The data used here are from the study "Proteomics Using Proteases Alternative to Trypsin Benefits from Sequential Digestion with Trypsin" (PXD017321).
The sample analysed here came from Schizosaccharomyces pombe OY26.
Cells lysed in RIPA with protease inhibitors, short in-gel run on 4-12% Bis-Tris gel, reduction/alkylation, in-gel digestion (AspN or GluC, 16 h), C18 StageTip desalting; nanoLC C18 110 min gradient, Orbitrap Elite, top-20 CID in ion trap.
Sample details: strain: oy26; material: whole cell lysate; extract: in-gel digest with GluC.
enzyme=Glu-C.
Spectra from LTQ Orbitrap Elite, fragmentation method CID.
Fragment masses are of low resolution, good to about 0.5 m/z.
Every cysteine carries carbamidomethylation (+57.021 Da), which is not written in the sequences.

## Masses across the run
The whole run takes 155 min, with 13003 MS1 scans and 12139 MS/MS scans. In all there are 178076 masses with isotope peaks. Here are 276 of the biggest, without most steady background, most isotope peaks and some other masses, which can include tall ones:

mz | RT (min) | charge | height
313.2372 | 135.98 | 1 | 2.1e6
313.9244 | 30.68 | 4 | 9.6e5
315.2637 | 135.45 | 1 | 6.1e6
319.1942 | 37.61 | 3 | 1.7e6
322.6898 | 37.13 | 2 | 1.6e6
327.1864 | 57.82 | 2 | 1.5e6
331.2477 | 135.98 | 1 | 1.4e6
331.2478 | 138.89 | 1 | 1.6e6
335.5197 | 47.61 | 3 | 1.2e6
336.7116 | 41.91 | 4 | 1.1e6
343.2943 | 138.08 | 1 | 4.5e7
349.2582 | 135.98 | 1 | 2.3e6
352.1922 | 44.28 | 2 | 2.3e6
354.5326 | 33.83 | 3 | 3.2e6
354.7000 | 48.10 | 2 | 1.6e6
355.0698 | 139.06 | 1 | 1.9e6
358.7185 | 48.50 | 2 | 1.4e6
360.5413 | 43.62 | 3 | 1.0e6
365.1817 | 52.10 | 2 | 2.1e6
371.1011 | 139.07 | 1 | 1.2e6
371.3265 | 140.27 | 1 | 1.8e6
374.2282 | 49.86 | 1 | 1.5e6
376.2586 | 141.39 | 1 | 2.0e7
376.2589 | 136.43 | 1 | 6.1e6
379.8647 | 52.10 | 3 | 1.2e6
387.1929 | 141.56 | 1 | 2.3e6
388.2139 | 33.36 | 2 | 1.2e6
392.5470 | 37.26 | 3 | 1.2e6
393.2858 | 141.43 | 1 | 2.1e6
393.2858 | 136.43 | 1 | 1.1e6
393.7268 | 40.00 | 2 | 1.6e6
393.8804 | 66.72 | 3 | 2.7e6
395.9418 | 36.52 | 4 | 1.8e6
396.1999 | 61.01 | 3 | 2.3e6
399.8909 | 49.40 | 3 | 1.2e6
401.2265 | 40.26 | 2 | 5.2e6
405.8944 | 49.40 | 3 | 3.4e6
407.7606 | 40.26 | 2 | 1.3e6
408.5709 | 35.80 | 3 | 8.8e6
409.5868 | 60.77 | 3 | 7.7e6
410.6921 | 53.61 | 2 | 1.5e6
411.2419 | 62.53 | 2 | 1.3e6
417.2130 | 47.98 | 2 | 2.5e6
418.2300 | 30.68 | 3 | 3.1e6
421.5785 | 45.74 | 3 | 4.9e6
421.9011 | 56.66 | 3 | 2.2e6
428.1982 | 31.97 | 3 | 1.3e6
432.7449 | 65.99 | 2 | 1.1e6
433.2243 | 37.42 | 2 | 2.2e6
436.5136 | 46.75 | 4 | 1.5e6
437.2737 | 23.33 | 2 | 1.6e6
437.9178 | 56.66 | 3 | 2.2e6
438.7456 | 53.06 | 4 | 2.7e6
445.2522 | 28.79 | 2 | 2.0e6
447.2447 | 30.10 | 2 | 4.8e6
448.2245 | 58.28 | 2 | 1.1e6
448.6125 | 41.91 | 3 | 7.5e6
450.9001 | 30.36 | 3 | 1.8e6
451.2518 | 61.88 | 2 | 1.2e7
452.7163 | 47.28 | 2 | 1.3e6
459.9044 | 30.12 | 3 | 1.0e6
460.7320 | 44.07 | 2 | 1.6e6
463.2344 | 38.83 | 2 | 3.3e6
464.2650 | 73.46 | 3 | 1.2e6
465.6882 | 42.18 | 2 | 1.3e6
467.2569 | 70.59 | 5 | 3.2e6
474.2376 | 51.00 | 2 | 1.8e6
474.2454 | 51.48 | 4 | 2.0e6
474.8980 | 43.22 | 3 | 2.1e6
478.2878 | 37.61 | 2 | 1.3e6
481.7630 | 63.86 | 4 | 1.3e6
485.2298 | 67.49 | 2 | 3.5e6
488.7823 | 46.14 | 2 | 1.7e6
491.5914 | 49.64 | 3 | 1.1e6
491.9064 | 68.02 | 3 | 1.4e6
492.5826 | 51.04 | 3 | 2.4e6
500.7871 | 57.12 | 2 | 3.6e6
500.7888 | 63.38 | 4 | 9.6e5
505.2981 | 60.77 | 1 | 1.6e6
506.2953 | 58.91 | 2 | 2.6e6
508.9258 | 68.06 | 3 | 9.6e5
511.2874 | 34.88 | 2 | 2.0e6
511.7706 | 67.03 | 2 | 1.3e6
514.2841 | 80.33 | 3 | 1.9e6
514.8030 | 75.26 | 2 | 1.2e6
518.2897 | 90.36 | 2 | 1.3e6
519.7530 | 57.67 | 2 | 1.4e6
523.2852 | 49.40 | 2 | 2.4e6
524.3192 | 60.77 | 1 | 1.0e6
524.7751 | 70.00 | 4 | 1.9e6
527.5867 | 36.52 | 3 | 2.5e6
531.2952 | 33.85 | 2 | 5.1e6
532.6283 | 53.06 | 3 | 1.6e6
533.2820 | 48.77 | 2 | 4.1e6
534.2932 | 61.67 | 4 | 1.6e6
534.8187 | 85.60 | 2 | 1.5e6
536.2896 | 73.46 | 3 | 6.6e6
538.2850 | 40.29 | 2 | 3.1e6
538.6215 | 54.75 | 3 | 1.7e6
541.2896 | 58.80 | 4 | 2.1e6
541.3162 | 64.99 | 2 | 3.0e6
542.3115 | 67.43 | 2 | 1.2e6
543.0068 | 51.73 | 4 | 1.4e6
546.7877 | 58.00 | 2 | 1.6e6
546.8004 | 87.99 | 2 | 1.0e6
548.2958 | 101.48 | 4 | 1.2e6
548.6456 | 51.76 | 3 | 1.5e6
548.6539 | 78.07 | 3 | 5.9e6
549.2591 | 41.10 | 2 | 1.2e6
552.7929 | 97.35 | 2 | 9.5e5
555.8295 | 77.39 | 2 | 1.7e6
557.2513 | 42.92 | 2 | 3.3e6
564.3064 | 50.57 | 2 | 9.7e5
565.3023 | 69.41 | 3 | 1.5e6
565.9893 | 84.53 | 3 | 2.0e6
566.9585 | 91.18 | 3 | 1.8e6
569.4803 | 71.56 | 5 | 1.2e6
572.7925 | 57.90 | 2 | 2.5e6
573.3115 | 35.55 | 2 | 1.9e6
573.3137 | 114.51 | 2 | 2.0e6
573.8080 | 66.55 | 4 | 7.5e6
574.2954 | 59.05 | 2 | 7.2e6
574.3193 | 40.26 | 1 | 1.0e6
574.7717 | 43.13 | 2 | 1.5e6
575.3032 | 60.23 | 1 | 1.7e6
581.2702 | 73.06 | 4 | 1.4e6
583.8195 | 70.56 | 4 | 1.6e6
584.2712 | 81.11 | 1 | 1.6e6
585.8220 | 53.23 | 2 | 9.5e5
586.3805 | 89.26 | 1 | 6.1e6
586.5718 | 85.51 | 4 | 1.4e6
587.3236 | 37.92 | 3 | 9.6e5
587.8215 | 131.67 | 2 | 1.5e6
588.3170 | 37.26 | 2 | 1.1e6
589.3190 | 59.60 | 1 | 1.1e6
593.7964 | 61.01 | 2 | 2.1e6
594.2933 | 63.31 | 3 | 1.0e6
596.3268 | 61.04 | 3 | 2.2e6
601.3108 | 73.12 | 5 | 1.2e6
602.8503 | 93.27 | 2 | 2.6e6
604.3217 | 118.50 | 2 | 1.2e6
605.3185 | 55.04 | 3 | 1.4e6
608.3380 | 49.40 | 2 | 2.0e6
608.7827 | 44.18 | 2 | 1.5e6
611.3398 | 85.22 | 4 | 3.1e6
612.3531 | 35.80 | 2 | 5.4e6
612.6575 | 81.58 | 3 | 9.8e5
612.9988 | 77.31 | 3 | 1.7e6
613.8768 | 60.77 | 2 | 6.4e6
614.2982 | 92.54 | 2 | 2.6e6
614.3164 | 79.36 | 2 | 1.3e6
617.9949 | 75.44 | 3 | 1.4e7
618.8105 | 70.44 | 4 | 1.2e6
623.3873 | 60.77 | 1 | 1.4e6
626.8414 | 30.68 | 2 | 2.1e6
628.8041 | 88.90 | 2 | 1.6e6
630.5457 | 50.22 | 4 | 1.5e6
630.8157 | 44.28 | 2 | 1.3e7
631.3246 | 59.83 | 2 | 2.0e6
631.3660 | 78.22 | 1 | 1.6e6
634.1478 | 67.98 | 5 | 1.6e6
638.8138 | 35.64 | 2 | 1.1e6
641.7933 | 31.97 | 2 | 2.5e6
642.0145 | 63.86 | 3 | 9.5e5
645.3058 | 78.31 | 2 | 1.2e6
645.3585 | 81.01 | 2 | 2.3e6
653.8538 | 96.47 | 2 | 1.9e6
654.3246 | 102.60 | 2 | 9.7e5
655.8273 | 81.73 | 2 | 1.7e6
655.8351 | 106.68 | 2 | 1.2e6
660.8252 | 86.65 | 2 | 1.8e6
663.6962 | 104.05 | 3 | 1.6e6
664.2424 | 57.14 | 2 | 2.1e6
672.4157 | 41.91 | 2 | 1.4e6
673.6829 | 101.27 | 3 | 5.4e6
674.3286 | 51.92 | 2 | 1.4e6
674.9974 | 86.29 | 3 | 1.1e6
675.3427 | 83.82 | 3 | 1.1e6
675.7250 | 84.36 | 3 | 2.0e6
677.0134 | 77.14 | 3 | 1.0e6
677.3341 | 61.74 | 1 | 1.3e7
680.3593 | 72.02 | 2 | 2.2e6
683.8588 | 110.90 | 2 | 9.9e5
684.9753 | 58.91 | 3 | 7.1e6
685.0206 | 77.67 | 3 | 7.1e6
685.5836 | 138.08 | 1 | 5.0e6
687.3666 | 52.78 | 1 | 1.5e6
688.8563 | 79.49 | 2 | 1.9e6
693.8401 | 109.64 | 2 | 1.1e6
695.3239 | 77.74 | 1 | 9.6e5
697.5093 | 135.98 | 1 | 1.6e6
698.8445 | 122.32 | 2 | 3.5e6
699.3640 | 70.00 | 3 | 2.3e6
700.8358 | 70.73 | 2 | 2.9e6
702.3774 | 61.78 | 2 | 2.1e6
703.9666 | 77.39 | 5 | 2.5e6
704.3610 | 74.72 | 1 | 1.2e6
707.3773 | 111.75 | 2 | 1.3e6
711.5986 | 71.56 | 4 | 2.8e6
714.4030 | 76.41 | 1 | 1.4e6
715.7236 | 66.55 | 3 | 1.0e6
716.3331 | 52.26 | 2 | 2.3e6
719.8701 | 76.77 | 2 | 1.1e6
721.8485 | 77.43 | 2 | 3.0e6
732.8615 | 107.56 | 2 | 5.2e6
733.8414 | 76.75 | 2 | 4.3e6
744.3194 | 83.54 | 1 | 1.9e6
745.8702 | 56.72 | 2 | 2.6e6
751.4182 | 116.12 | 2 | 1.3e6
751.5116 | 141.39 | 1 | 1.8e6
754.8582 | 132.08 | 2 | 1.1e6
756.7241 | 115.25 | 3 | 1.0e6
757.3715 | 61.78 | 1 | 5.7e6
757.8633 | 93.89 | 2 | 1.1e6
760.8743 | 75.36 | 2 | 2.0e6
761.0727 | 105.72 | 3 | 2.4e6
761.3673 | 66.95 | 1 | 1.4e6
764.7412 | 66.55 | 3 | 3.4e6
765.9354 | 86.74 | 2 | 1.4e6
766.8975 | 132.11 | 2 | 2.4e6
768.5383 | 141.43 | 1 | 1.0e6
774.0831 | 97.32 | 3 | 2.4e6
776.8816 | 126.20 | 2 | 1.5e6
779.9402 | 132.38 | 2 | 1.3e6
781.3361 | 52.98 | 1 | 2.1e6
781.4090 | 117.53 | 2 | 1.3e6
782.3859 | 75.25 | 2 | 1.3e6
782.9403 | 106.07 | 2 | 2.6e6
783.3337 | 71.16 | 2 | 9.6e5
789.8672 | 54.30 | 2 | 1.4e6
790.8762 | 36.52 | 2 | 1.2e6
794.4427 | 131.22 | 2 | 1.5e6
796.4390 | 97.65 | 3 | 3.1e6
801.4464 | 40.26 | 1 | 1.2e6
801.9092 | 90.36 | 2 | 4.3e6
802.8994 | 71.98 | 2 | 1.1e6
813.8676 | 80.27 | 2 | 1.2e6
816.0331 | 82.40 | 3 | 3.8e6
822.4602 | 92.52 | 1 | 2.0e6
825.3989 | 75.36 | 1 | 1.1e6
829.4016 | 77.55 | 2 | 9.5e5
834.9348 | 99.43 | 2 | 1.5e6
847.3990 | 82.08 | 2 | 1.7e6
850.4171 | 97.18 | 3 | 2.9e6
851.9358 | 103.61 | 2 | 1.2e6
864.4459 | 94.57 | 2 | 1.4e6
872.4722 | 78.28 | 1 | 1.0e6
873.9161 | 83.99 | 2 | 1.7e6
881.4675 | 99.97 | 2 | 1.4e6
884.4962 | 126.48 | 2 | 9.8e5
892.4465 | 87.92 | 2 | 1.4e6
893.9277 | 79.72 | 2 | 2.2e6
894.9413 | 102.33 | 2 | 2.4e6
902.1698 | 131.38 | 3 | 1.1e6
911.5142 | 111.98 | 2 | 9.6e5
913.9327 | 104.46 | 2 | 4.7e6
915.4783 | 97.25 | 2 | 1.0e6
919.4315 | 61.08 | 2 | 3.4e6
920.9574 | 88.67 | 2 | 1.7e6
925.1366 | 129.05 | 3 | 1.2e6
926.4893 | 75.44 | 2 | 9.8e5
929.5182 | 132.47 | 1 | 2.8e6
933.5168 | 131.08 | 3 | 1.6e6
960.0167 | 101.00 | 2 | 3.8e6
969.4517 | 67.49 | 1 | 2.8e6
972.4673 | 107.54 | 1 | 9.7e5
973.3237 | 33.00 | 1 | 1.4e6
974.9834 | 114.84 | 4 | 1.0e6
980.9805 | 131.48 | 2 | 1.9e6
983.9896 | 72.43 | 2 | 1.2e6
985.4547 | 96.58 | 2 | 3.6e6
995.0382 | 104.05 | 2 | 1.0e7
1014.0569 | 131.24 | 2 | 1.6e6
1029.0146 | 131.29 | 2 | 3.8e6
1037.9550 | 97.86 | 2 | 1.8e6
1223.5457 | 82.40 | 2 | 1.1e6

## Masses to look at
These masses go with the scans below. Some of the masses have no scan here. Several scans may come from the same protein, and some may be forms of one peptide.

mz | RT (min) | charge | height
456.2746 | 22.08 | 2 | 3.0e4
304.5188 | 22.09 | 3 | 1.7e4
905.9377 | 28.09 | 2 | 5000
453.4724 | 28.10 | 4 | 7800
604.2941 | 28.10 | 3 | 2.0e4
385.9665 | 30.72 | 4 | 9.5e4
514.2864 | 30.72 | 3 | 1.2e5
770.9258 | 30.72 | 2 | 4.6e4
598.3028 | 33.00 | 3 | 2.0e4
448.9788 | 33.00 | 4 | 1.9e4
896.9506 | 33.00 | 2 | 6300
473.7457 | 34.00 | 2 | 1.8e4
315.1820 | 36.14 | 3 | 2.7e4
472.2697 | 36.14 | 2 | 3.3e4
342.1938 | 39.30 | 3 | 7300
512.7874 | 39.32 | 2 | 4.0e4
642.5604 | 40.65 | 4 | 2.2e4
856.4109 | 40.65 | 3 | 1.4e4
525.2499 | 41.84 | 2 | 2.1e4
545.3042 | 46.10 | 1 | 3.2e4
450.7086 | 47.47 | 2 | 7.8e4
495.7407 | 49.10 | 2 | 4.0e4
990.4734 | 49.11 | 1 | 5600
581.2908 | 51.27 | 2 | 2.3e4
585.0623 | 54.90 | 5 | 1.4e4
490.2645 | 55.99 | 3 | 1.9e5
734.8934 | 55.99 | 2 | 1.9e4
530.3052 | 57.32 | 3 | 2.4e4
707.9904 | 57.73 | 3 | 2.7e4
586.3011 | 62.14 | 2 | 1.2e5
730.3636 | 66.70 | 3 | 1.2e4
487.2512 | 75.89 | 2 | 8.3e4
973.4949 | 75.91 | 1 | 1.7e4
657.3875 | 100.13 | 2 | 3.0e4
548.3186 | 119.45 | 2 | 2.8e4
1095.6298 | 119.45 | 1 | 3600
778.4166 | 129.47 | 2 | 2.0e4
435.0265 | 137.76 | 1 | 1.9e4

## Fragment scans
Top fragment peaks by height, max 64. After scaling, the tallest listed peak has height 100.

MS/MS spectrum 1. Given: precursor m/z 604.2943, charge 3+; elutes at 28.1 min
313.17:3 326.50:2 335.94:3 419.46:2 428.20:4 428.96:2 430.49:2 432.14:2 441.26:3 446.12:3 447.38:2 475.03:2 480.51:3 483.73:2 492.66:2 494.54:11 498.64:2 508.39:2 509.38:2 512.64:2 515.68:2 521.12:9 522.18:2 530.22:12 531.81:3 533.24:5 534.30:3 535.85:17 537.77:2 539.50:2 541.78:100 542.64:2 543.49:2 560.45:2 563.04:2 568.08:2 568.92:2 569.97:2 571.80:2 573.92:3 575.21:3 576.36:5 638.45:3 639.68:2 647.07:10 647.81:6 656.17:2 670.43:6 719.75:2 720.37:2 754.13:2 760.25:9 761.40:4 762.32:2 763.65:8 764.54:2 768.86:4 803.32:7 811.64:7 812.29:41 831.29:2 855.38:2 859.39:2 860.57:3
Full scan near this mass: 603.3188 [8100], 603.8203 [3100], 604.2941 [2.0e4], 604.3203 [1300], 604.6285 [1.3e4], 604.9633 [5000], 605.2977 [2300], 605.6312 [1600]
Ion assignments: [(533.24, "y4"), (535.85, "y14-H2O(3+)"), (541.78, "y14(3+)"), (647.07, "y11-H2O(2+)"), (670.43, "y5"), (760.25, "b14-NH3(2+)"), (812.29, "y14(2+)"), (855.38, "y7")]
Proposed peptide: STPSKQPTEGQHTRQE, 99%
From: Oxysterol-binding protein homolog C2F12.05c (SPBC2F12.05c, O14340)

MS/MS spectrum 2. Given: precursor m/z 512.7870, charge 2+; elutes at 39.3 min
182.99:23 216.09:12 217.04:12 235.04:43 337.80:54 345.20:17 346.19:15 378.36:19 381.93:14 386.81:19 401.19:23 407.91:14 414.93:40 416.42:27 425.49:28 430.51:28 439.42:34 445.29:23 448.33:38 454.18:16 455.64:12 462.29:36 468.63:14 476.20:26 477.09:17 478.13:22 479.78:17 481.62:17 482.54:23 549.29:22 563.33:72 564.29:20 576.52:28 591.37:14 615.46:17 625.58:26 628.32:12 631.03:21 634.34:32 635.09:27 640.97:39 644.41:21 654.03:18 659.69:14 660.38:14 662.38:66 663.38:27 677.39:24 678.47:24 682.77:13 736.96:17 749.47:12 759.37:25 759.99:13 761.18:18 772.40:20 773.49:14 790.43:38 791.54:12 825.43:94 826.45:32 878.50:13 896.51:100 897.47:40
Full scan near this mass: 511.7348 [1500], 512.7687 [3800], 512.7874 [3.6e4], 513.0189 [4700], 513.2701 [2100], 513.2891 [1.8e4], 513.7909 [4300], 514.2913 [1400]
Ion assignments: [(235.04, "y2"), (345.20, "b3-H2O"), (439.42, "b8(2+)"), (445.29, "b4-NH3"), (462.29, "b4"), (476.20, "y4"), (549.29, "b5"), (563.33, "y5"), (564.29, "y5 isotope"), (660.38, "b6-NH3"), (662.38, "y6"), (663.38, "y6 isotope"), (677.39, "b6"), (772.40, "b7-H2O"), (790.43, "b7"), (791.54, "b7 isotope"), (825.43, "y7"), (826.45, "y7 isotope"), (878.50, "y8-H2O"), (896.51, "y8"), (897.47, "y8 isotope")]
Proposed peptide: KAYVSKLSE, 99%
From: Squalene synthase (erg9, P36596)

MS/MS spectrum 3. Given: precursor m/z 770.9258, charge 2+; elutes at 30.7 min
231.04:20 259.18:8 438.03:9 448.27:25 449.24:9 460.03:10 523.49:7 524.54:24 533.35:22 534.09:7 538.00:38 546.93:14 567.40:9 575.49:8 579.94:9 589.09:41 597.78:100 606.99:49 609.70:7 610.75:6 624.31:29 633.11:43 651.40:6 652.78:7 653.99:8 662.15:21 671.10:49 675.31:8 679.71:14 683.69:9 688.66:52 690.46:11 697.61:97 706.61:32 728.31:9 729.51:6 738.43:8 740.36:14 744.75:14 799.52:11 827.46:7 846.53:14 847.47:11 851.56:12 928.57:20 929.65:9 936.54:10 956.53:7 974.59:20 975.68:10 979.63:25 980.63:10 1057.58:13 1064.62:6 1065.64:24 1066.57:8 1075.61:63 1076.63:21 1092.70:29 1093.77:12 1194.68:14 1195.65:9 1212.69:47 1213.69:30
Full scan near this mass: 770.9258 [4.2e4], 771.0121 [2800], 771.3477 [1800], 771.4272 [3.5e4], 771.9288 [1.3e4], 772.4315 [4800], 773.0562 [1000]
Ion assignments: [(259.18, "y2-H2O"), (448.27, "b4-H2O"), (449.24, "y4"), (546.93, "b9(2+)"), (567.40, "b5"), (606.99, "y10(2+)"), (633.11, "b11(2+)"), (671.10, "y11(2+)"), (690.46, "y6"), (697.61, "b12(2+)"), (846.53, "y7"), (851.56, "b7"), (956.53, "y8-H2O"), (974.59, "y8"), (975.68, "y8 isotope"), (979.63, "b8"), (980.63, "b8 isotope"), (1057.58, "y9-H2O"), (1064.62, "a9"), (1075.61, "y9"), (1076.63, "y9 isotope"), (1092.70, "b9"), (1093.77, "b9 isotope"), (1194.68, "y10-H2O"), (1212.69, "y10"), (1213.69, "y10 isotope")]
Proposed peptide: SLKHTQRKLTAEE, 99%
From: Large ribosomal subunit protein uL18A (rpl501, P52822)

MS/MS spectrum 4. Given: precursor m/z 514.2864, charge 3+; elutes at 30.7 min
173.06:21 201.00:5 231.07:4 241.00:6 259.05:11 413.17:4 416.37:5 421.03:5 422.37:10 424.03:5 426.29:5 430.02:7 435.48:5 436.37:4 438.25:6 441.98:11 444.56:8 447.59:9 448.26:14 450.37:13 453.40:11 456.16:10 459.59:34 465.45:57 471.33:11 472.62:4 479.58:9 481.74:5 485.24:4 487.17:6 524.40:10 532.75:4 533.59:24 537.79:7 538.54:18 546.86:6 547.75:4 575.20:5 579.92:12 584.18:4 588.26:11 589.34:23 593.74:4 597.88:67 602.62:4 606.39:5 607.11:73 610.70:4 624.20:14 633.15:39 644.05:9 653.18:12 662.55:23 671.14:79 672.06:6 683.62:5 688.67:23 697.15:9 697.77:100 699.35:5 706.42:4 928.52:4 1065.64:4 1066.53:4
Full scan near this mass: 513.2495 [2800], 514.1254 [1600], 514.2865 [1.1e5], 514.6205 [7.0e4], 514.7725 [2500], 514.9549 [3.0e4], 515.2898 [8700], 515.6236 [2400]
The same neutral mass as scan 3, in a different charge state and at about the same time. Recurring here: scan 3's b9(2+), b11(2+), b12(2+), y10(2+) and y11(2+).
Ion assignments: [(173.06, "a2"), (201.00, "b2"), (259.05, "y2-H2O"), (422.37, "b11(3+)"), (424.03, "y7(2+)"), (426.29, "b7(2+)"), (447.59, "y11(3+)"), (448.26, "b4-H2O"), (465.45, "b12(3+)"), (538.54, "y9(2+)"), (546.86, "b9(2+)"), (588.26, "b10-H2O(2+)"), (607.11, "y10(2+)"), (633.15, "b11(2+)"), (671.14, "y11(2+)"), (688.67, "b12-H2O(2+)"), (697.77, "b12(2+)")]
Proposed peptide: SLKHTQRKLTAEE, 99%
From: Large ribosomal subunit protein uL18A (rpl501, P52822)

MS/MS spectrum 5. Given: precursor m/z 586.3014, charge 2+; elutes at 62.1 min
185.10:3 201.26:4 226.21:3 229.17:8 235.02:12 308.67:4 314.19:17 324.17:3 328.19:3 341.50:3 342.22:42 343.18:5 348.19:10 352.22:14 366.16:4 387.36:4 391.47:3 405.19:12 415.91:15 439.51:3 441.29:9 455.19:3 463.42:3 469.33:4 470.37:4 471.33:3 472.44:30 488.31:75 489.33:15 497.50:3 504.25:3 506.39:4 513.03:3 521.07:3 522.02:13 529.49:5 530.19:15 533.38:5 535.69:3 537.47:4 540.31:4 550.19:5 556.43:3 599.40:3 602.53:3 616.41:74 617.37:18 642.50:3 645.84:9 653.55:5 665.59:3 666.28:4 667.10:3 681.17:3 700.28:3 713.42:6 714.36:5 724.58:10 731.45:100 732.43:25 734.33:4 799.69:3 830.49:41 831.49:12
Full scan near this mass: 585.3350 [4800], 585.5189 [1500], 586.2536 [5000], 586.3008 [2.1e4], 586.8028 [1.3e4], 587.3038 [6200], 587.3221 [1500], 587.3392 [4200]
Ion assignments: [(229.17, "b2"), (235.02, "y2"), (314.19, "a3"), (324.17, "b3-H2O"), (342.22, "b3"), (415.91, "y7(2+)"), (441.29, "b4"), (472.44, "y8(2+)"), (488.31, "y4"), (489.33, "y4 isotope"), (556.43, "b5"), (599.40, "y5-NH3"), (616.41, "y5"), (617.37, "y5 isotope"), (713.42, "y6-H2O"), (731.45, "y6"), (732.43, "y6 isotope"), (830.49, "y7"), (831.49, "y7 isotope")]
Proposed peptide: [Acetyl]-ADLVDKPRSE, 99%
From: Small nuclear ribonucleoprotein Sm D2 (smd2, O14036)

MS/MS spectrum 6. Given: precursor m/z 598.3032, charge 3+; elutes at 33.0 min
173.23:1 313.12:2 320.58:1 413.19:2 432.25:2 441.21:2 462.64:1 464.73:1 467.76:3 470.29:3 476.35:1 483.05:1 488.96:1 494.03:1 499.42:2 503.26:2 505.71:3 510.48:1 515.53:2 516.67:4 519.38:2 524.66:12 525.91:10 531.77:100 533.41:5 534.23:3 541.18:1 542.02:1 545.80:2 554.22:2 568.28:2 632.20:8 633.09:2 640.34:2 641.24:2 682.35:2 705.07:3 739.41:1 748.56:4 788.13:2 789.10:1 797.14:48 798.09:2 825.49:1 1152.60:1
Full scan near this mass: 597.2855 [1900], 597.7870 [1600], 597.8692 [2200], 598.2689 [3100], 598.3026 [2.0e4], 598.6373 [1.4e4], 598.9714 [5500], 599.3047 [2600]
Ion assignments: [(470.29, "y12(3+)"), (503.26, "y4"), (531.77, "y14(3+)"), (632.20, "y11-H2O(2+) or y11-NH3(2+)"), (640.34, "y5"), (705.07, "y12(2+)"), (748.56, "y13(2+)"), (797.14, "y14(2+)")]
Proposed peptide: SIPSKQPTEGQHARQE, 99%
From: Oxysterol-binding protein homolog C2F12.05c (SPBC2F12.05c, O14340)

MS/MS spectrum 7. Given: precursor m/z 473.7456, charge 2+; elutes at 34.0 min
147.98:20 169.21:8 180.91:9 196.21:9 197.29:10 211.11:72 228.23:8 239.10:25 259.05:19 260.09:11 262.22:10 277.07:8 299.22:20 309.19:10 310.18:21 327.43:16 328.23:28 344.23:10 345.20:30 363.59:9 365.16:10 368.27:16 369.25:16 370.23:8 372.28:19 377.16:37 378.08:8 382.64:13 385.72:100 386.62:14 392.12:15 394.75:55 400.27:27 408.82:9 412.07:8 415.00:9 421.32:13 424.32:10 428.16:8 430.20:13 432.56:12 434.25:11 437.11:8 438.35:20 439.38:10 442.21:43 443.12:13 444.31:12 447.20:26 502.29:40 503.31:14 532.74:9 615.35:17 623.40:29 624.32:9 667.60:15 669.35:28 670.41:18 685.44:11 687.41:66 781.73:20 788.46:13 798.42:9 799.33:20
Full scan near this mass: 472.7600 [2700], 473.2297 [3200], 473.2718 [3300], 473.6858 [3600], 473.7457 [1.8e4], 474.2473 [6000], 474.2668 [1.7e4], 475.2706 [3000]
Ion assignments: [(147.98, "y1"), (262.22, "y2"), (344.23, "y6(2+) or y3-NH3"), (394.75, "y7(2+)"), (685.44, "b7"), (687.41, "y6"), (788.46, "y7"), (799.33, "b8")]
Proposed peptide: SATPKTVNE, 90%
From: Maintenance of telomere capping protein 1 (SPCC1322.09, O94548)

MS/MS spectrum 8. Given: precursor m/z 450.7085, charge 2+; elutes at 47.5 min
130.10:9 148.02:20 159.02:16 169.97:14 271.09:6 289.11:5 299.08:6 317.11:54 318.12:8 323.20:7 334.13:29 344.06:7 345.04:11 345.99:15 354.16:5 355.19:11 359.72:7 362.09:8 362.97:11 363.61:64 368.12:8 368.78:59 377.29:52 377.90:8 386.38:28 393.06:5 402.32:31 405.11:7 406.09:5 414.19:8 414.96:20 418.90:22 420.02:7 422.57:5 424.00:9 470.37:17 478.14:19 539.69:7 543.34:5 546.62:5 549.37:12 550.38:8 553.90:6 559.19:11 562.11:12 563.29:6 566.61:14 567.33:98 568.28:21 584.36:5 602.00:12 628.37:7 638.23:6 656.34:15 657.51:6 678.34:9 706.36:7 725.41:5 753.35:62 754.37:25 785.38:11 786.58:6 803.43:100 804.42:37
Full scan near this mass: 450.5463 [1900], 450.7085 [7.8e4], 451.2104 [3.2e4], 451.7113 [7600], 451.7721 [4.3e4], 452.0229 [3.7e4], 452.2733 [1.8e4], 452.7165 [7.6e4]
Ion assignments: [(148.02, "y1"), (159.02, "imm(W)"), (323.20, "b3"), (334.13, "y2"), (377.29, "b6(2+)"), (402.32, "y6(2+)"), (567.33, "b5"), (568.28, "b5 isotope"), (706.36, "y5"), (725.41, "a6"), (753.35, "b6"), (754.37, "b6 isotope"), (785.38, "y6-H2O"), (803.43, "y6"), (804.42, "y6 isotope")]
Proposed peptide: PPKEDWE, 80%; or none of these, 20%
From: 26S proteasome regulatory subunit 7 homolog (rpt1, O42931), if the peptide is right

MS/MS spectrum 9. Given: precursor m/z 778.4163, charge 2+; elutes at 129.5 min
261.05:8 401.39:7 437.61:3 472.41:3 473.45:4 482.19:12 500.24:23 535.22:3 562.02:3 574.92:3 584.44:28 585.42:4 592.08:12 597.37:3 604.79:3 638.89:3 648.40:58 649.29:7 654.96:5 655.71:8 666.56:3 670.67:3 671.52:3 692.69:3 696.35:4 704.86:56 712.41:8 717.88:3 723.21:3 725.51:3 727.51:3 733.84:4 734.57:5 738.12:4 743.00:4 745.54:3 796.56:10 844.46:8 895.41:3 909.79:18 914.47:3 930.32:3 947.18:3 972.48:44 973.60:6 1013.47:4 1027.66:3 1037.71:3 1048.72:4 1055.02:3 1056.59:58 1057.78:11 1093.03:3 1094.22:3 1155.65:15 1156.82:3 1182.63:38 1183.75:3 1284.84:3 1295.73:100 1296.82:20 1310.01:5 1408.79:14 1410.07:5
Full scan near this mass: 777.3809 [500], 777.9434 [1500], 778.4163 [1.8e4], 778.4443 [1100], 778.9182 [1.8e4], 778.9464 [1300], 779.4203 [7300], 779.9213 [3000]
Ion assignments: [(261.05, "y2"), (472.41, "a5"), (482.19, "b5-H2O"), (500.24, "b5"), (584.44, "y5"), (585.42, "y5 isotope"), (597.37, "b6"), (712.41, "b7"), (844.46, "y7"), (972.48, "b9"), (973.60, "b9 isotope"), (1056.59, "y9"), (1057.78, "y9 isotope"), (1155.65, "y10"), (1156.82, "y10 isotope"), (1182.63, "b11"), (1183.75, "b11 isotope"), (1284.84, "y11"), (1295.73, "b12"), (1296.82, "b12 isotope"), (1408.79, "b13")]
Proposed peptide: TLGEVPDPYPLLIE, 99%
From: Protein CASP (coy1, O59795)

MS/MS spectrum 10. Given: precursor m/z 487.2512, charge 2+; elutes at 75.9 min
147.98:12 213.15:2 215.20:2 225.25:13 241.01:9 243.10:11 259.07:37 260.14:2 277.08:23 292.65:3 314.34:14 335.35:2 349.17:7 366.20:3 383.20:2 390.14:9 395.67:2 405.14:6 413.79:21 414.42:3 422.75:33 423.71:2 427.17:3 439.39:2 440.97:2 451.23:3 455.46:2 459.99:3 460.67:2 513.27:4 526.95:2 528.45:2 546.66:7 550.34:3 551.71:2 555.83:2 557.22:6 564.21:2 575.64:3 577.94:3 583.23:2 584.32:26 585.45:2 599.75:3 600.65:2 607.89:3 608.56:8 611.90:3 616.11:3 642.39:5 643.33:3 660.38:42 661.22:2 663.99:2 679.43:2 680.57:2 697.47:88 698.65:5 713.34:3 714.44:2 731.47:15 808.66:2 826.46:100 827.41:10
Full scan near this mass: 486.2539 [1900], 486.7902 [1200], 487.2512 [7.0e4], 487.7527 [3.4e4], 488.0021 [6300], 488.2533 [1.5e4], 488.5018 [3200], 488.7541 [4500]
Ion assignments: [(147.98, "y1"), (215.20, "a2"), (225.25, "b2-H2O"), (243.10, "b2"), (259.07, "y2-H2O"), (277.08, "y2"), (314.34, "b3"), (390.14, "y3"), (413.79, "b7(2+) or y7-H2O(2+)"), (422.75, "y7(2+)"), (584.32, "b5"), (585.45, "b5 isotope"), (642.39, "y5-H2O"), (660.38, "y5"), (661.22, "y5 isotope"), (679.43, "b6-H2O"), (697.47, "b6"), (698.65, "b6 isotope"), (713.34, "y6-H2O"), (731.47, "y6"), (826.46, "b7"), (827.41, "b7 isotope")]
Proposed peptide: [Acetyl]-SLANRIEE, 99%
From: Squalene synthase (erg9, P36596)

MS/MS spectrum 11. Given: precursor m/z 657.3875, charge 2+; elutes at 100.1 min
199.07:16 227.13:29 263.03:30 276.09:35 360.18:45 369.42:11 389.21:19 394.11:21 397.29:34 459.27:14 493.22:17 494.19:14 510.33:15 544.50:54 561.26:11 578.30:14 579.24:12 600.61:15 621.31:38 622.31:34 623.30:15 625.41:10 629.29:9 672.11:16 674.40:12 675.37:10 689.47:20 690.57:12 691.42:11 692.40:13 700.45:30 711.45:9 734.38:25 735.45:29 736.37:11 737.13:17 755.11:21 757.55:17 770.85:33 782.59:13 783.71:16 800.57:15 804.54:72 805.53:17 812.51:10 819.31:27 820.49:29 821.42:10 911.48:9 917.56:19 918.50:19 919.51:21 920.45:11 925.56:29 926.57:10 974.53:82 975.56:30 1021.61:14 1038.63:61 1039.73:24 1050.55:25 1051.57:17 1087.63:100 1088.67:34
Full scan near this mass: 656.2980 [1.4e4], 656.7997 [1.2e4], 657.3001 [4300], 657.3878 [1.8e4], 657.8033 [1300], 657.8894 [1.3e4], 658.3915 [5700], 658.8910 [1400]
Ion assignments: [(227.13, "b2"), (276.09, "y2"), (389.21, "y3"), (397.29, "b4"), (459.27, "y8(2+)"), (510.33, "b5"), (544.50, "y10(2+)"), (625.41, "b6"), (689.47, "y6"), (804.54, "y7"), (805.53, "y7 isotope"), (917.56, "y8"), (925.56, "b9"), (926.57, "b9 isotope"), (974.53, "y9"), (975.56, "y9 isotope"), (1021.61, "b10-NH3"), (1038.63, "b10"), (1039.73, "b10 isotope"), (1087.63, "y10"), (1088.67, "y10 isotope")]
Proposed peptide: ILLGLDSNVLKE, 99%
From: Protein pob1 (pob1, O74653)

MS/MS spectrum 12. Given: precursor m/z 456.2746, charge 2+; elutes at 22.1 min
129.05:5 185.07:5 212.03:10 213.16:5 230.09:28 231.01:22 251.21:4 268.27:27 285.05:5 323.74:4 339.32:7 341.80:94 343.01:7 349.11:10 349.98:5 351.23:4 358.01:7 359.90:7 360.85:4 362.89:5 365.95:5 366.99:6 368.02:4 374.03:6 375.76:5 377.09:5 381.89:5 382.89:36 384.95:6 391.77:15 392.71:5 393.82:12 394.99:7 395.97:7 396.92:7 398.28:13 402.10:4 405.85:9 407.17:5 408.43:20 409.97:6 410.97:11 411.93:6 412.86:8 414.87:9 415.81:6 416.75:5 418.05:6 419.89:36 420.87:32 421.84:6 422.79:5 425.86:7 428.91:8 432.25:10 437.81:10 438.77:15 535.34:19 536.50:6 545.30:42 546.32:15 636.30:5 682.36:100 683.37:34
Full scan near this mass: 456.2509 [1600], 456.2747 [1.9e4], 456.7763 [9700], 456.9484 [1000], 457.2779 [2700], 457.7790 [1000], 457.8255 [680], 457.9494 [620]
Ion assignments: [(212.03, "b2-H2O"), (230.09, "b2"), (339.32, "a3"), (341.80, "y5(2+)"), (349.11, "b3-H2O"), (382.89, "b6(2+)"), (405.85, "y6(2+)"), (432.25, "y3"), (545.30, "y4"), (546.32, "y4 isotope"), (636.30, "b5"), (682.36, "y5"), (683.37, "y5 isotope")]
Proposed peptide: TKHLRKE, 95%
From: Oxysterol-binding protein homolog C2F12.05c (SPBC2F12.05c, O14340)

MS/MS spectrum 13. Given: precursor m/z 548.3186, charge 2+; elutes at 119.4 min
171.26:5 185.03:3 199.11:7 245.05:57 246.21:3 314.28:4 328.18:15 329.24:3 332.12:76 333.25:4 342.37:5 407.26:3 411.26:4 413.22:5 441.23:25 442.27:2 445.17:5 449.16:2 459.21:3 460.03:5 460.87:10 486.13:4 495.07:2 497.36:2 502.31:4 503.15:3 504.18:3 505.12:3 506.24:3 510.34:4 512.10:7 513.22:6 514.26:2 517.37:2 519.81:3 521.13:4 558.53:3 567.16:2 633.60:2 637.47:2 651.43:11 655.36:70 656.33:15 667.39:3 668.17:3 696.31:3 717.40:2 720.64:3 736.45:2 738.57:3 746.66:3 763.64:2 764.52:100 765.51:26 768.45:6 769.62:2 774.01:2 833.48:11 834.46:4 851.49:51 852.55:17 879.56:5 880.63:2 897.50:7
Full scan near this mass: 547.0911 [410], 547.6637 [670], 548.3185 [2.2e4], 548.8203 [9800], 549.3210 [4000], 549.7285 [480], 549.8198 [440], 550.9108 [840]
Ion assignments: [(199.11, "b2"), (245.05, "y2"), (328.18, "b3"), (332.12, "y3"), (413.22, "a4"), (441.23, "b4"), (442.27, "b4 isotope"), (445.17, "y4"), (510.34, "a5"), (651.43, "b6"), (655.36, "y6"), (656.33, "y6 isotope"), (736.45, "a7"), (764.52, "b7"), (765.51, "b7 isotope"), (768.45, "y7"), (769.62, "y7 isotope"), (833.48, "b8-H2O"), (834.46, "b8-H2O isotope"), (851.49, "b8"), (852.55, "b8 isotope"), (879.56, "y8-H2O"), (880.63, "y8-H2O isotope"), (897.50, "y8")]
Proposed peptide: VVELPLLSPE, 99%
From: 26S proteasome regulatory subunit 7 homolog (rpt1, O42931)

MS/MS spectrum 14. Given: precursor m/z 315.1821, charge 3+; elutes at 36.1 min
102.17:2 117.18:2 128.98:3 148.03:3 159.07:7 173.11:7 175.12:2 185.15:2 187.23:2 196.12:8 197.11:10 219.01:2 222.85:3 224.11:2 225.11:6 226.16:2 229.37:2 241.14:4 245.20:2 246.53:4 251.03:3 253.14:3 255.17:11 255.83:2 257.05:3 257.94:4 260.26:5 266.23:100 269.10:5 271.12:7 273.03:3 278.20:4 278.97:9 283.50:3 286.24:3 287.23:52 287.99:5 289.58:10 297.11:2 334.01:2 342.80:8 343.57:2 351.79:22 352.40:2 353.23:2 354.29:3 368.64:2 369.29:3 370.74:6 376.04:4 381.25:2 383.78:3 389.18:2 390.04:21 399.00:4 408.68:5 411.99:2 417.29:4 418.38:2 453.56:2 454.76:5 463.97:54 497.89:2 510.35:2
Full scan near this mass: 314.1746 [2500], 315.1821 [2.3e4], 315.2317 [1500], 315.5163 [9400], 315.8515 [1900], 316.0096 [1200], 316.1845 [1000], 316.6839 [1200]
Ion assignments: [(148.03, "y1"), (255.17, "b4-H2O(2+)"), (266.23, "b6(3+)"), (287.23, "y4(2+)"), (351.79, "y5(2+)"), (417.29, "y3")]
Proposed peptide: QIERLRE, 95%
From: 26S proteasome regulatory subunit 7 homolog (rpt1, O42931)

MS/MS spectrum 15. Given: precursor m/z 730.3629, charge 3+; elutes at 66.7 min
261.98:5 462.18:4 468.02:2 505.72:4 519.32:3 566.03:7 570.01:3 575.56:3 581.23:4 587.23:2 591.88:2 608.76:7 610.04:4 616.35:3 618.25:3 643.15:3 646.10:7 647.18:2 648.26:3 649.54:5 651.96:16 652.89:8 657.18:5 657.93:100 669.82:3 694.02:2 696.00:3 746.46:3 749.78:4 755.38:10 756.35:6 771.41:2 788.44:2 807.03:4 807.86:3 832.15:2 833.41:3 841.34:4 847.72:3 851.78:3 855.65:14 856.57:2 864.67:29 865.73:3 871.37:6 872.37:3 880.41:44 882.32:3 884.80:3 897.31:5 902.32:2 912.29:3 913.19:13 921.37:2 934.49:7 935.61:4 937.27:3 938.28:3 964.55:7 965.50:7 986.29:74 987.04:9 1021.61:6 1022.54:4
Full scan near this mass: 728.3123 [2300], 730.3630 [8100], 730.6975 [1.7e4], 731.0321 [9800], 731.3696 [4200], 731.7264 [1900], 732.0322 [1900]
Ion assignments: [(261.98, "y2"), (462.18, "y4"), (618.25, "y6"), (657.93, "y20(3+)"), (746.46, "y7"), (833.41, "y8"), (855.65, "b18-H2O(2+)"), (864.67, "b18(2+)"), (880.41, "y18(2+)"), (934.49, "y9"), (935.61, "y9 isotope"), (986.29, "y20(2+)")]
Proposed peptide: SMPDPSAKASSPVTSKGVSINE, 99%
From: Protein pob1 (pob1, O74653)

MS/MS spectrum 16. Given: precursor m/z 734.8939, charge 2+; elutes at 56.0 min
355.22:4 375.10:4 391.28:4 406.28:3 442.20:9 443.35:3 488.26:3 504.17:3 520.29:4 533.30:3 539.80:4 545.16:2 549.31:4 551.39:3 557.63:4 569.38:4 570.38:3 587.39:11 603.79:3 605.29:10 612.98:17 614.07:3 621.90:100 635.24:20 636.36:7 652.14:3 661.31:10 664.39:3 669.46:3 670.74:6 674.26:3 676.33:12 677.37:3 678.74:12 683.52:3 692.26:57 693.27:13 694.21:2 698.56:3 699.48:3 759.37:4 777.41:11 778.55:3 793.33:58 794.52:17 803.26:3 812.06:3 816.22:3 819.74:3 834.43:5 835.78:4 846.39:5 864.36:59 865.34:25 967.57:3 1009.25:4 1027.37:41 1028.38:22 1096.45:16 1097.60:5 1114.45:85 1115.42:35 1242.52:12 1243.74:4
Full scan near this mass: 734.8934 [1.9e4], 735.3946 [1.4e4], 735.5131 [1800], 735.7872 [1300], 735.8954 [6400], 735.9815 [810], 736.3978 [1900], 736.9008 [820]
Ion assignments: [(355.22, "b3"), (375.10, "y3"), (442.20, "b4"), (443.35, "b4 isotope"), (587.39, "b5-H2O"), (605.29, "b5"), (612.98, "y11-H2O(2+)"), (621.90, "y11(2+)"), (635.24, "y5"), (636.36, "y5 isotope"), (661.31, "b12(2+)"), (674.26, "y6-H2O"), (676.33, "b6"), (677.37, "b6 isotope"), (678.74, "y12(2+)"), (692.26, "y6"), (693.27, "y6 isotope"), (759.37, "b7-H2O"), (777.41, "b7"), (778.55, "b7 isotope"), (793.33, "y7"), (794.52, "y7 isotope"), (834.43, "b8"), (846.39, "y8-H2O"), (864.36, "y8"), (865.34, "y8 isotope"), (1027.37, "y9"), (1028.38, "y9 isotope"), (1096.45, "y10-H2O"), (1097.60, "y10-H2O isotope"), (1114.45, "y10"), (1115.42, "y10 isotope"), (1242.52, "y11")]
Proposed peptide: LLKSYATGPYARE, 99%
From: 26S proteasome regulatory subunit 7 homolog (rpt1, O42931)

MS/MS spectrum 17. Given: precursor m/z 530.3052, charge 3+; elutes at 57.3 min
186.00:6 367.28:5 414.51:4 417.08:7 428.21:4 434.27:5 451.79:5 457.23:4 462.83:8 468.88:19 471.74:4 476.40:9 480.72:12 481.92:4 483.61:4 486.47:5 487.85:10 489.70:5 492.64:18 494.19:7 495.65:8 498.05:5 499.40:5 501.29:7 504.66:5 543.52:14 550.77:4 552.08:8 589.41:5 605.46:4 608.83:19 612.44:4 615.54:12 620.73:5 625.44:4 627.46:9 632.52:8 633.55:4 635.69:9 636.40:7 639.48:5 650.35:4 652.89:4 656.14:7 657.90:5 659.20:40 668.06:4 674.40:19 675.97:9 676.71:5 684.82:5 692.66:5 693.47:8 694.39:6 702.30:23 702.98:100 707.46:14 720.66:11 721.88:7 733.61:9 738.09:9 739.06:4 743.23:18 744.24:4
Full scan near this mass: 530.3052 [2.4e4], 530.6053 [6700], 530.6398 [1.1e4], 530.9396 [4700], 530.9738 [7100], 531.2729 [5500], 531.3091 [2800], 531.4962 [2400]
Ion assignments: [(468.88, "y12(3+)"), (487.85, "y8(2+)"), (492.64, "y13(3+)"), (552.08, "y9(2+)"), (608.83, "y10(2+)"), (615.54, "b6"), (632.52, "y5"), (633.55, "y5 isotope"), (659.20, "y11(2+)"), (733.61, "y6"), (738.09, "y13(2+)")]
Proposed peptide: NASTIQKLTSKIRE, 99%
From: Protein CASP (coy1, O59795)

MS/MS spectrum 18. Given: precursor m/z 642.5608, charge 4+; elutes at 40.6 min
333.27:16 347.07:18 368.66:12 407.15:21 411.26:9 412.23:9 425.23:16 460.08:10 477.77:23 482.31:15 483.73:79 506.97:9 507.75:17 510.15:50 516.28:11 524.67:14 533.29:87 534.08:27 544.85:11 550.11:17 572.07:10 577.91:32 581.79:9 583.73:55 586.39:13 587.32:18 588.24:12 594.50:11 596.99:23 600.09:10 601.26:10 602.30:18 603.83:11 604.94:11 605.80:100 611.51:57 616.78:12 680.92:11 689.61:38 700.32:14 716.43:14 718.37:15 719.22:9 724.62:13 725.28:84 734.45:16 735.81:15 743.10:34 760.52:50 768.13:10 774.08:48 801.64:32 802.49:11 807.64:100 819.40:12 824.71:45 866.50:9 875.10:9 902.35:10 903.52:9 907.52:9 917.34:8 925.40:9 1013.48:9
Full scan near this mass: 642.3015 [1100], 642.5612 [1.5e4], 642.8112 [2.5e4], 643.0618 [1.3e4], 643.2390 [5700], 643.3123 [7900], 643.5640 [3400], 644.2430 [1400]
Ion assignments: [(333.27, "b5(2+)"), (368.66, "b6(2+)"), (412.23, "b7(2+)"), (483.73, "b13(3+)"), (533.29, "b9(2+) or b4-NH3"), (550.11, "b4 or b15(3+)"), (581.79, "b10(2+)"), (583.73, "b16(3+)"), (689.61, "b12(2+)"), (700.32, "y6-H2O"), (718.37, "y6"), (719.22, "y6 isotope"), (725.28, "b13(2+)"), (760.52, "b14(2+)"), (774.08, "b21(3+)"), (807.64, "b22(3+)"), (819.40, "y7"), (824.71, "b15(2+)"), (875.10, "b16(2+)"), (925.40, "b17(2+)")]
Proposed peptide: RQQHDASNQPSQAAQTTINKNTE, 99%
From: Maintenance of telomere capping protein 1 (SPCC1322.09, O94548)

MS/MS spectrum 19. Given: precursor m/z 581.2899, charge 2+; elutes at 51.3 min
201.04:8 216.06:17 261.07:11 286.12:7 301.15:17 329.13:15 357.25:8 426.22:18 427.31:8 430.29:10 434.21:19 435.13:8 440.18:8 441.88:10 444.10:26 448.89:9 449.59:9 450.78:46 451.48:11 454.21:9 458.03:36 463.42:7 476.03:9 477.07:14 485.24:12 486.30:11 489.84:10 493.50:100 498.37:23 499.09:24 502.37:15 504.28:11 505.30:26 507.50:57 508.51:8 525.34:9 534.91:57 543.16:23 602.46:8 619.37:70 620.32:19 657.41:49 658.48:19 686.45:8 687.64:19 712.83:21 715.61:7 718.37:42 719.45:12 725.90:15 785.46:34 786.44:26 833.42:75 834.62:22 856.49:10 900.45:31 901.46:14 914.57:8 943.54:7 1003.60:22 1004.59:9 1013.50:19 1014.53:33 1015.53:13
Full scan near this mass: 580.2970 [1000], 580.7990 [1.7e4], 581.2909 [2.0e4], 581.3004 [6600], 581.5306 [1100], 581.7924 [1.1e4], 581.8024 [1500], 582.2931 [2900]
Ion assignments: [(201.04, "y2-H2O"), (216.06, "b3"), (301.15, "a4 or y6-H2O(2+)"), (329.13, "b4"), (426.22, "b5-H2O"), (434.21, "y4"), (444.10, "b5"), (463.42, "b10-H2O(2+)"), (502.37, "y10(2+)"), (505.30, "y5"), (525.34, "b6-H2O"), (543.16, "b6"), (619.37, "y6"), (620.32, "y6 isotope"), (657.41, "b7"), (658.48, "b7 isotope"), (718.37, "y7"), (719.45, "y7 isotope"), (833.42, "y8"), (834.62, "y8 isotope"), (856.49, "b9"), (943.54, "b10"), (1003.60, "y10"), (1004.59, "y10 isotope"), (1014.53, "b11"), (1015.53, "b11 isotope")]
Proposed peptide: SAGLDVNAKSAE, 99%
From: Protein CASP (coy1, O59795)

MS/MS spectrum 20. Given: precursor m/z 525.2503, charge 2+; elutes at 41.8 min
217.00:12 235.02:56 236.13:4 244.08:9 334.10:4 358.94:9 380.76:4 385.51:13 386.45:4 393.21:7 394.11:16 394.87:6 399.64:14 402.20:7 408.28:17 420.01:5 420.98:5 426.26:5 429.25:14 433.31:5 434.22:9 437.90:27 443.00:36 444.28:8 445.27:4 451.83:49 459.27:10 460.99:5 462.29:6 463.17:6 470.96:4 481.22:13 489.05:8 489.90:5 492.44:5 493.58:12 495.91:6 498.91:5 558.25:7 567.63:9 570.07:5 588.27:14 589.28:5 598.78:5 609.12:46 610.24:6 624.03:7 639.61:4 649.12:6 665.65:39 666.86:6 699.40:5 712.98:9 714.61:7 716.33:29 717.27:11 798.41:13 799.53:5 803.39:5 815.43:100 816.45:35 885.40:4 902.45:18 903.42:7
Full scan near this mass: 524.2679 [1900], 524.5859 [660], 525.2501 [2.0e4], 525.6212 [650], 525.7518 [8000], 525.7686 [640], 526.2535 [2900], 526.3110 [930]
Ion assignments: [(217.00, "y2-H2O"), (235.02, "y2"), (334.10, "y3"), (444.28, "y4-H2O"), (451.83, "b8(2+)"), (459.27, "b4"), (462.29, "y4"), (588.27, "b5"), (589.28, "b5 isotope"), (699.40, "b6-NH3"), (716.33, "b6"), (717.27, "b6 isotope"), (798.41, "b7-NH3"), (799.53, "b7-NH3 isotope"), (815.43, "b7"), (816.45, "b7 isotope"), (885.40, "b8-NH3"), (902.45, "b8"), (903.42, "b8 isotope")]
Proposed peptide: CGKIEQVSE, 99%
From: Squalene synthase (erg9, P36596)

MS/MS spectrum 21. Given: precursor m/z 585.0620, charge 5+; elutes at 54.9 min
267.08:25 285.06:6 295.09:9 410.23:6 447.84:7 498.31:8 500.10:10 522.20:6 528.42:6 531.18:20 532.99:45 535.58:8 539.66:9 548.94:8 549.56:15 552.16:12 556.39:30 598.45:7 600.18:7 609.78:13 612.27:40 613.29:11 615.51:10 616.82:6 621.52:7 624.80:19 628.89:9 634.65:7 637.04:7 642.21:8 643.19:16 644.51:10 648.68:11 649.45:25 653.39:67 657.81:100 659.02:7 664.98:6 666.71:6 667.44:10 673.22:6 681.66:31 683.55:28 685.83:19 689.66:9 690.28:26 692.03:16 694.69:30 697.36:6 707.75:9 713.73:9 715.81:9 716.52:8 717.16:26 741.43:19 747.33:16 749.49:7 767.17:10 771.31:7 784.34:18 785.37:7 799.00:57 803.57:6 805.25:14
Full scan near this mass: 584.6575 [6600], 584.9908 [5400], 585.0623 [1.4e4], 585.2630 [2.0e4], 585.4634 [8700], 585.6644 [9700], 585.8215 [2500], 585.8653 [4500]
Ion assignments: [(267.08, "a2 or y2-H2O"), (285.06, "y2"), (295.09, "b2"), (410.23, "b3"), (498.31, "y4"), (548.94, "y10(2+)"), (612.27, "y5"), (613.29, "y5 isotope"), (749.49, "b13(2+)"), (784.34, "y7"), (785.37, "y7 isotope")]
Proposed peptide: FFDVDAHDNNHANKAEPSQTANNVHE, 99%
From: Oxysterol-binding protein homolog C2F12.05c (SPBC2F12.05c, O14340)

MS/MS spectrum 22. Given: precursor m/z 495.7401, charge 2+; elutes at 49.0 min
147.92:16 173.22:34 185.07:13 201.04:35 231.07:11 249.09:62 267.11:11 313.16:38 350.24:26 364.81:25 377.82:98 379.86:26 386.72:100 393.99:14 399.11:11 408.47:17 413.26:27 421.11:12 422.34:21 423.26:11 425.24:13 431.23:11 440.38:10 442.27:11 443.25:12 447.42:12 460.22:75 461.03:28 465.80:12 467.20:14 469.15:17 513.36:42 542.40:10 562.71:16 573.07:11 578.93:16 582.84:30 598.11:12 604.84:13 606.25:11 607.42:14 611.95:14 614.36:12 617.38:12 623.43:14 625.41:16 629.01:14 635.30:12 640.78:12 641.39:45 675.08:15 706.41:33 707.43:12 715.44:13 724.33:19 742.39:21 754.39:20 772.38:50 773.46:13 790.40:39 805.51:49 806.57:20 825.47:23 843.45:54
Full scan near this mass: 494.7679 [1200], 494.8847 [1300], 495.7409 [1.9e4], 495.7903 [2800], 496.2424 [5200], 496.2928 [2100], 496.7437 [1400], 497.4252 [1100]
Ion assignments: [(173.22, "a2"), (201.04, "b2"), (249.09, "y2"), (350.24, "y3"), (513.36, "b5"), (606.25, "y5"), (623.43, "b6-H2O"), (641.39, "b6"), (724.33, "b7-H2O"), (742.39, "b7"), (790.40, "y7"), (825.47, "b8-H2O"), (843.45, "b8")]
Proposed peptide: SLPSQQTTE, 99%
From: Oxysterol-binding protein homolog C2F12.05c (SPBC2F12.05c, O14340)

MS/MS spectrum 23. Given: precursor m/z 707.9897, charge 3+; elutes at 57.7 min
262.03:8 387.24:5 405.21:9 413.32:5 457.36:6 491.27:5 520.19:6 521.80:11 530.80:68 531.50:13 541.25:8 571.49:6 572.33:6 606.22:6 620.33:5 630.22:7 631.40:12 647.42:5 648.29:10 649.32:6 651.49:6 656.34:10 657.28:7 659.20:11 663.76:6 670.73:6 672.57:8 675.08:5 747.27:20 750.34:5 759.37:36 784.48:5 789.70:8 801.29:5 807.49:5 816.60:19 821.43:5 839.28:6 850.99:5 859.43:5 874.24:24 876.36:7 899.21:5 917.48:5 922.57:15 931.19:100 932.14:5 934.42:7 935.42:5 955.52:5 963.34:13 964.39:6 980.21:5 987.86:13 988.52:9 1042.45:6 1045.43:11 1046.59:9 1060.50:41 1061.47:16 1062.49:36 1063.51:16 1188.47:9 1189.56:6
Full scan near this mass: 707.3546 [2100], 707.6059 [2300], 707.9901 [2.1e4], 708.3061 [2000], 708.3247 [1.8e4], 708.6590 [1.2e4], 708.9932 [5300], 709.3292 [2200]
Ion assignments: [(262.03, "b2"), (387.24, "y3-H2O"), (405.21, "y3"), (491.27, "b4"), (520.19, "y4"), (521.80, "y9-H2O(2+)"), (530.80, "y9(2+)"), (606.22, "b5"), (630.22, "y5-H2O"), (648.29, "y5"), (651.49, "y12(2+)"), (659.20, "y18(3+) or b18(3+)"), (747.27, "y6"), (759.37, "y14(2+)"), (816.60, "y15(2+)"), (821.43, "b7"), (874.24, "y16(2+)"), (876.36, "y7"), (917.48, "b8-NH3"), (931.19, "y17(2+)"), (934.42, "b8"), (963.34, "y8"), (964.39, "y8 isotope"), (987.86, "y18(2+) or b18(2+)"), (1042.45, "y9-H2O"), (1045.43, "b10-NH3"), (1046.59, "b10-NH3 isotope"), (1060.50, "y9"), (1061.47, "y9 isotope"), (1062.49, "b10"), (1063.51, "b10 isotope"), (1188.47, "y11"), (1189.56, "y11 isotope")]
Proposed peptide: FNNDDSKIGAPSEVQDEKE, 99%
From: Maintenance of telomere capping protein 1 (SPCC1322.09, O94548)

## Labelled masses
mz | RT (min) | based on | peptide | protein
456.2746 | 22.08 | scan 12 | TKHLRKE | SPBC2F12.05c
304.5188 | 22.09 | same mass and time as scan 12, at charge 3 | TKHLRKE | SPBC2F12.05c
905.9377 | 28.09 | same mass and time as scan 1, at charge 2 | STPSKQPTEGQHTRQE | SPBC2F12.05c
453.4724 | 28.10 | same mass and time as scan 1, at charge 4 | STPSKQPTEGQHTRQE | SPBC2F12.05c
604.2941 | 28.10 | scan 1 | STPSKQPTEGQHTRQE | SPBC2F12.05c
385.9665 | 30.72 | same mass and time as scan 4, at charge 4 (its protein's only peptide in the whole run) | SLKHTQRKLTAEE | rpl501 (rests on one peptide)
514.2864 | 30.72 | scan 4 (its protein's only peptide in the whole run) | SLKHTQRKLTAEE | rpl501 (rests on one peptide)
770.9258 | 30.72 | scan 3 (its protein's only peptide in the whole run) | SLKHTQRKLTAEE | rpl501 (rests on one peptide)
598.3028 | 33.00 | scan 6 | SIPSKQPTEGQHARQE | SPBC2F12.05c
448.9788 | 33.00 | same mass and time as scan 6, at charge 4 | SIPSKQPTEGQHARQE | SPBC2F12.05c
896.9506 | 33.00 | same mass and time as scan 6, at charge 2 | SIPSKQPTEGQHARQE | SPBC2F12.05c
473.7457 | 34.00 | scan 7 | SATPKTVNE | SPCC1322.09
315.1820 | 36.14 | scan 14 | QIERLRE | rpt1
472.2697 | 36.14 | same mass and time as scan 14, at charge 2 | QIERLRE | rpt1
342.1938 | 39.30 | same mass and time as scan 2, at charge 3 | KAYVSKLSE | erg9
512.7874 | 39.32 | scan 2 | KAYVSKLSE | erg9
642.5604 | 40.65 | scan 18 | RQQHDASNQPSQAAQTTINKNTE | SPCC1322.09
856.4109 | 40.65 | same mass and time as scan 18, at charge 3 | RQQHDASNQPSQAAQTTINKNTE | SPCC1322.09
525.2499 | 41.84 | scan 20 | CGKIEQVSE | erg9
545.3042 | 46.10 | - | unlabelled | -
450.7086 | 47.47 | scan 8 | PPKEDWE (uncertain) | rpt1, if the peptide is right
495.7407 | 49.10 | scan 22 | SLPSQQTTE | SPBC2F12.05c
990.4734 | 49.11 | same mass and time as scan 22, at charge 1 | SLPSQQTTE | SPBC2F12.05c
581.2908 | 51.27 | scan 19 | SAGLDVNAKSAE | coy1
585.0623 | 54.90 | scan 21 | FFDVDAHDNNHANKAEPSQTANNVHE | SPBC2F12.05c
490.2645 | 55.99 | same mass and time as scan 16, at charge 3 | LLKSYATGPYARE | rpt1
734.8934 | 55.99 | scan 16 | LLKSYATGPYARE | rpt1
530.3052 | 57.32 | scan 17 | NASTIQKLTSKIRE | coy1
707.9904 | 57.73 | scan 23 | FNNDDSKIGAPSEVQDEKE | SPCC1322.09
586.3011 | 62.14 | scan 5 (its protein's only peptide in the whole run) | [Acetyl]-ADLVDKPRSE | smd2 (rests on one peptide)
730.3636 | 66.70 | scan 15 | SMPDPSAKASSPVTSKGVSINE | pob1
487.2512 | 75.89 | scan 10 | [Acetyl]-SLANRIEE | erg9
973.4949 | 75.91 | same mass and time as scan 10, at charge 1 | [Acetyl]-SLANRIEE | erg9
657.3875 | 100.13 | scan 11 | ILLGLDSNVLKE | pob1
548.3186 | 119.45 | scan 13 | VVELPLLSPE | rpt1
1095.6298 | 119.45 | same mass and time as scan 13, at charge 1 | VVELPLLSPE | rpt1
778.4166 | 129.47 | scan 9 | TLGEVPDPYPLLIE | coy1
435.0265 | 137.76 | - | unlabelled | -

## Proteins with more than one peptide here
- Scans 1, 6, 12, 21 and 22: 5 peptides of Oxysterol-binding protein homolog C2F12.05c (SPBC2F12.05c, O14340). These scans cover residues 567-592 and 679-726 of its 1310 residues.
- Scans 2, 10 and 20: 3 peptides of Squalene synthase (erg9, P36596). These scans cover residues 2-9, 367-375 and 388-396 of its 460 residues.
- Scans 7, 18 and 23: 3 peptides of Maintenance of telomere capping protein 1 (SPCC1322.09, O94548). These scans cover residues 32-50 and 87-118 of its 455 residues.
- Scans 9, 17 and 19: 3 peptides of Protein CASP (coy1, O59795). These scans cover residues 99-112, 194-207 and 224-235 of its 633 residues.
- Scans 11 and 15: 2 peptides of Protein pob1 (pob1, O74653). These scans cover residues 280-291 and 576-597 of its 871 residues.
- Scans 13, 14 and 16: 3 peptides of 26S proteasome regulatory subunit 7 homolog (rpt1, O42931). These scans cover residues 34-46 and 187-203 of its 438 residues. Scan 8 may belong here too.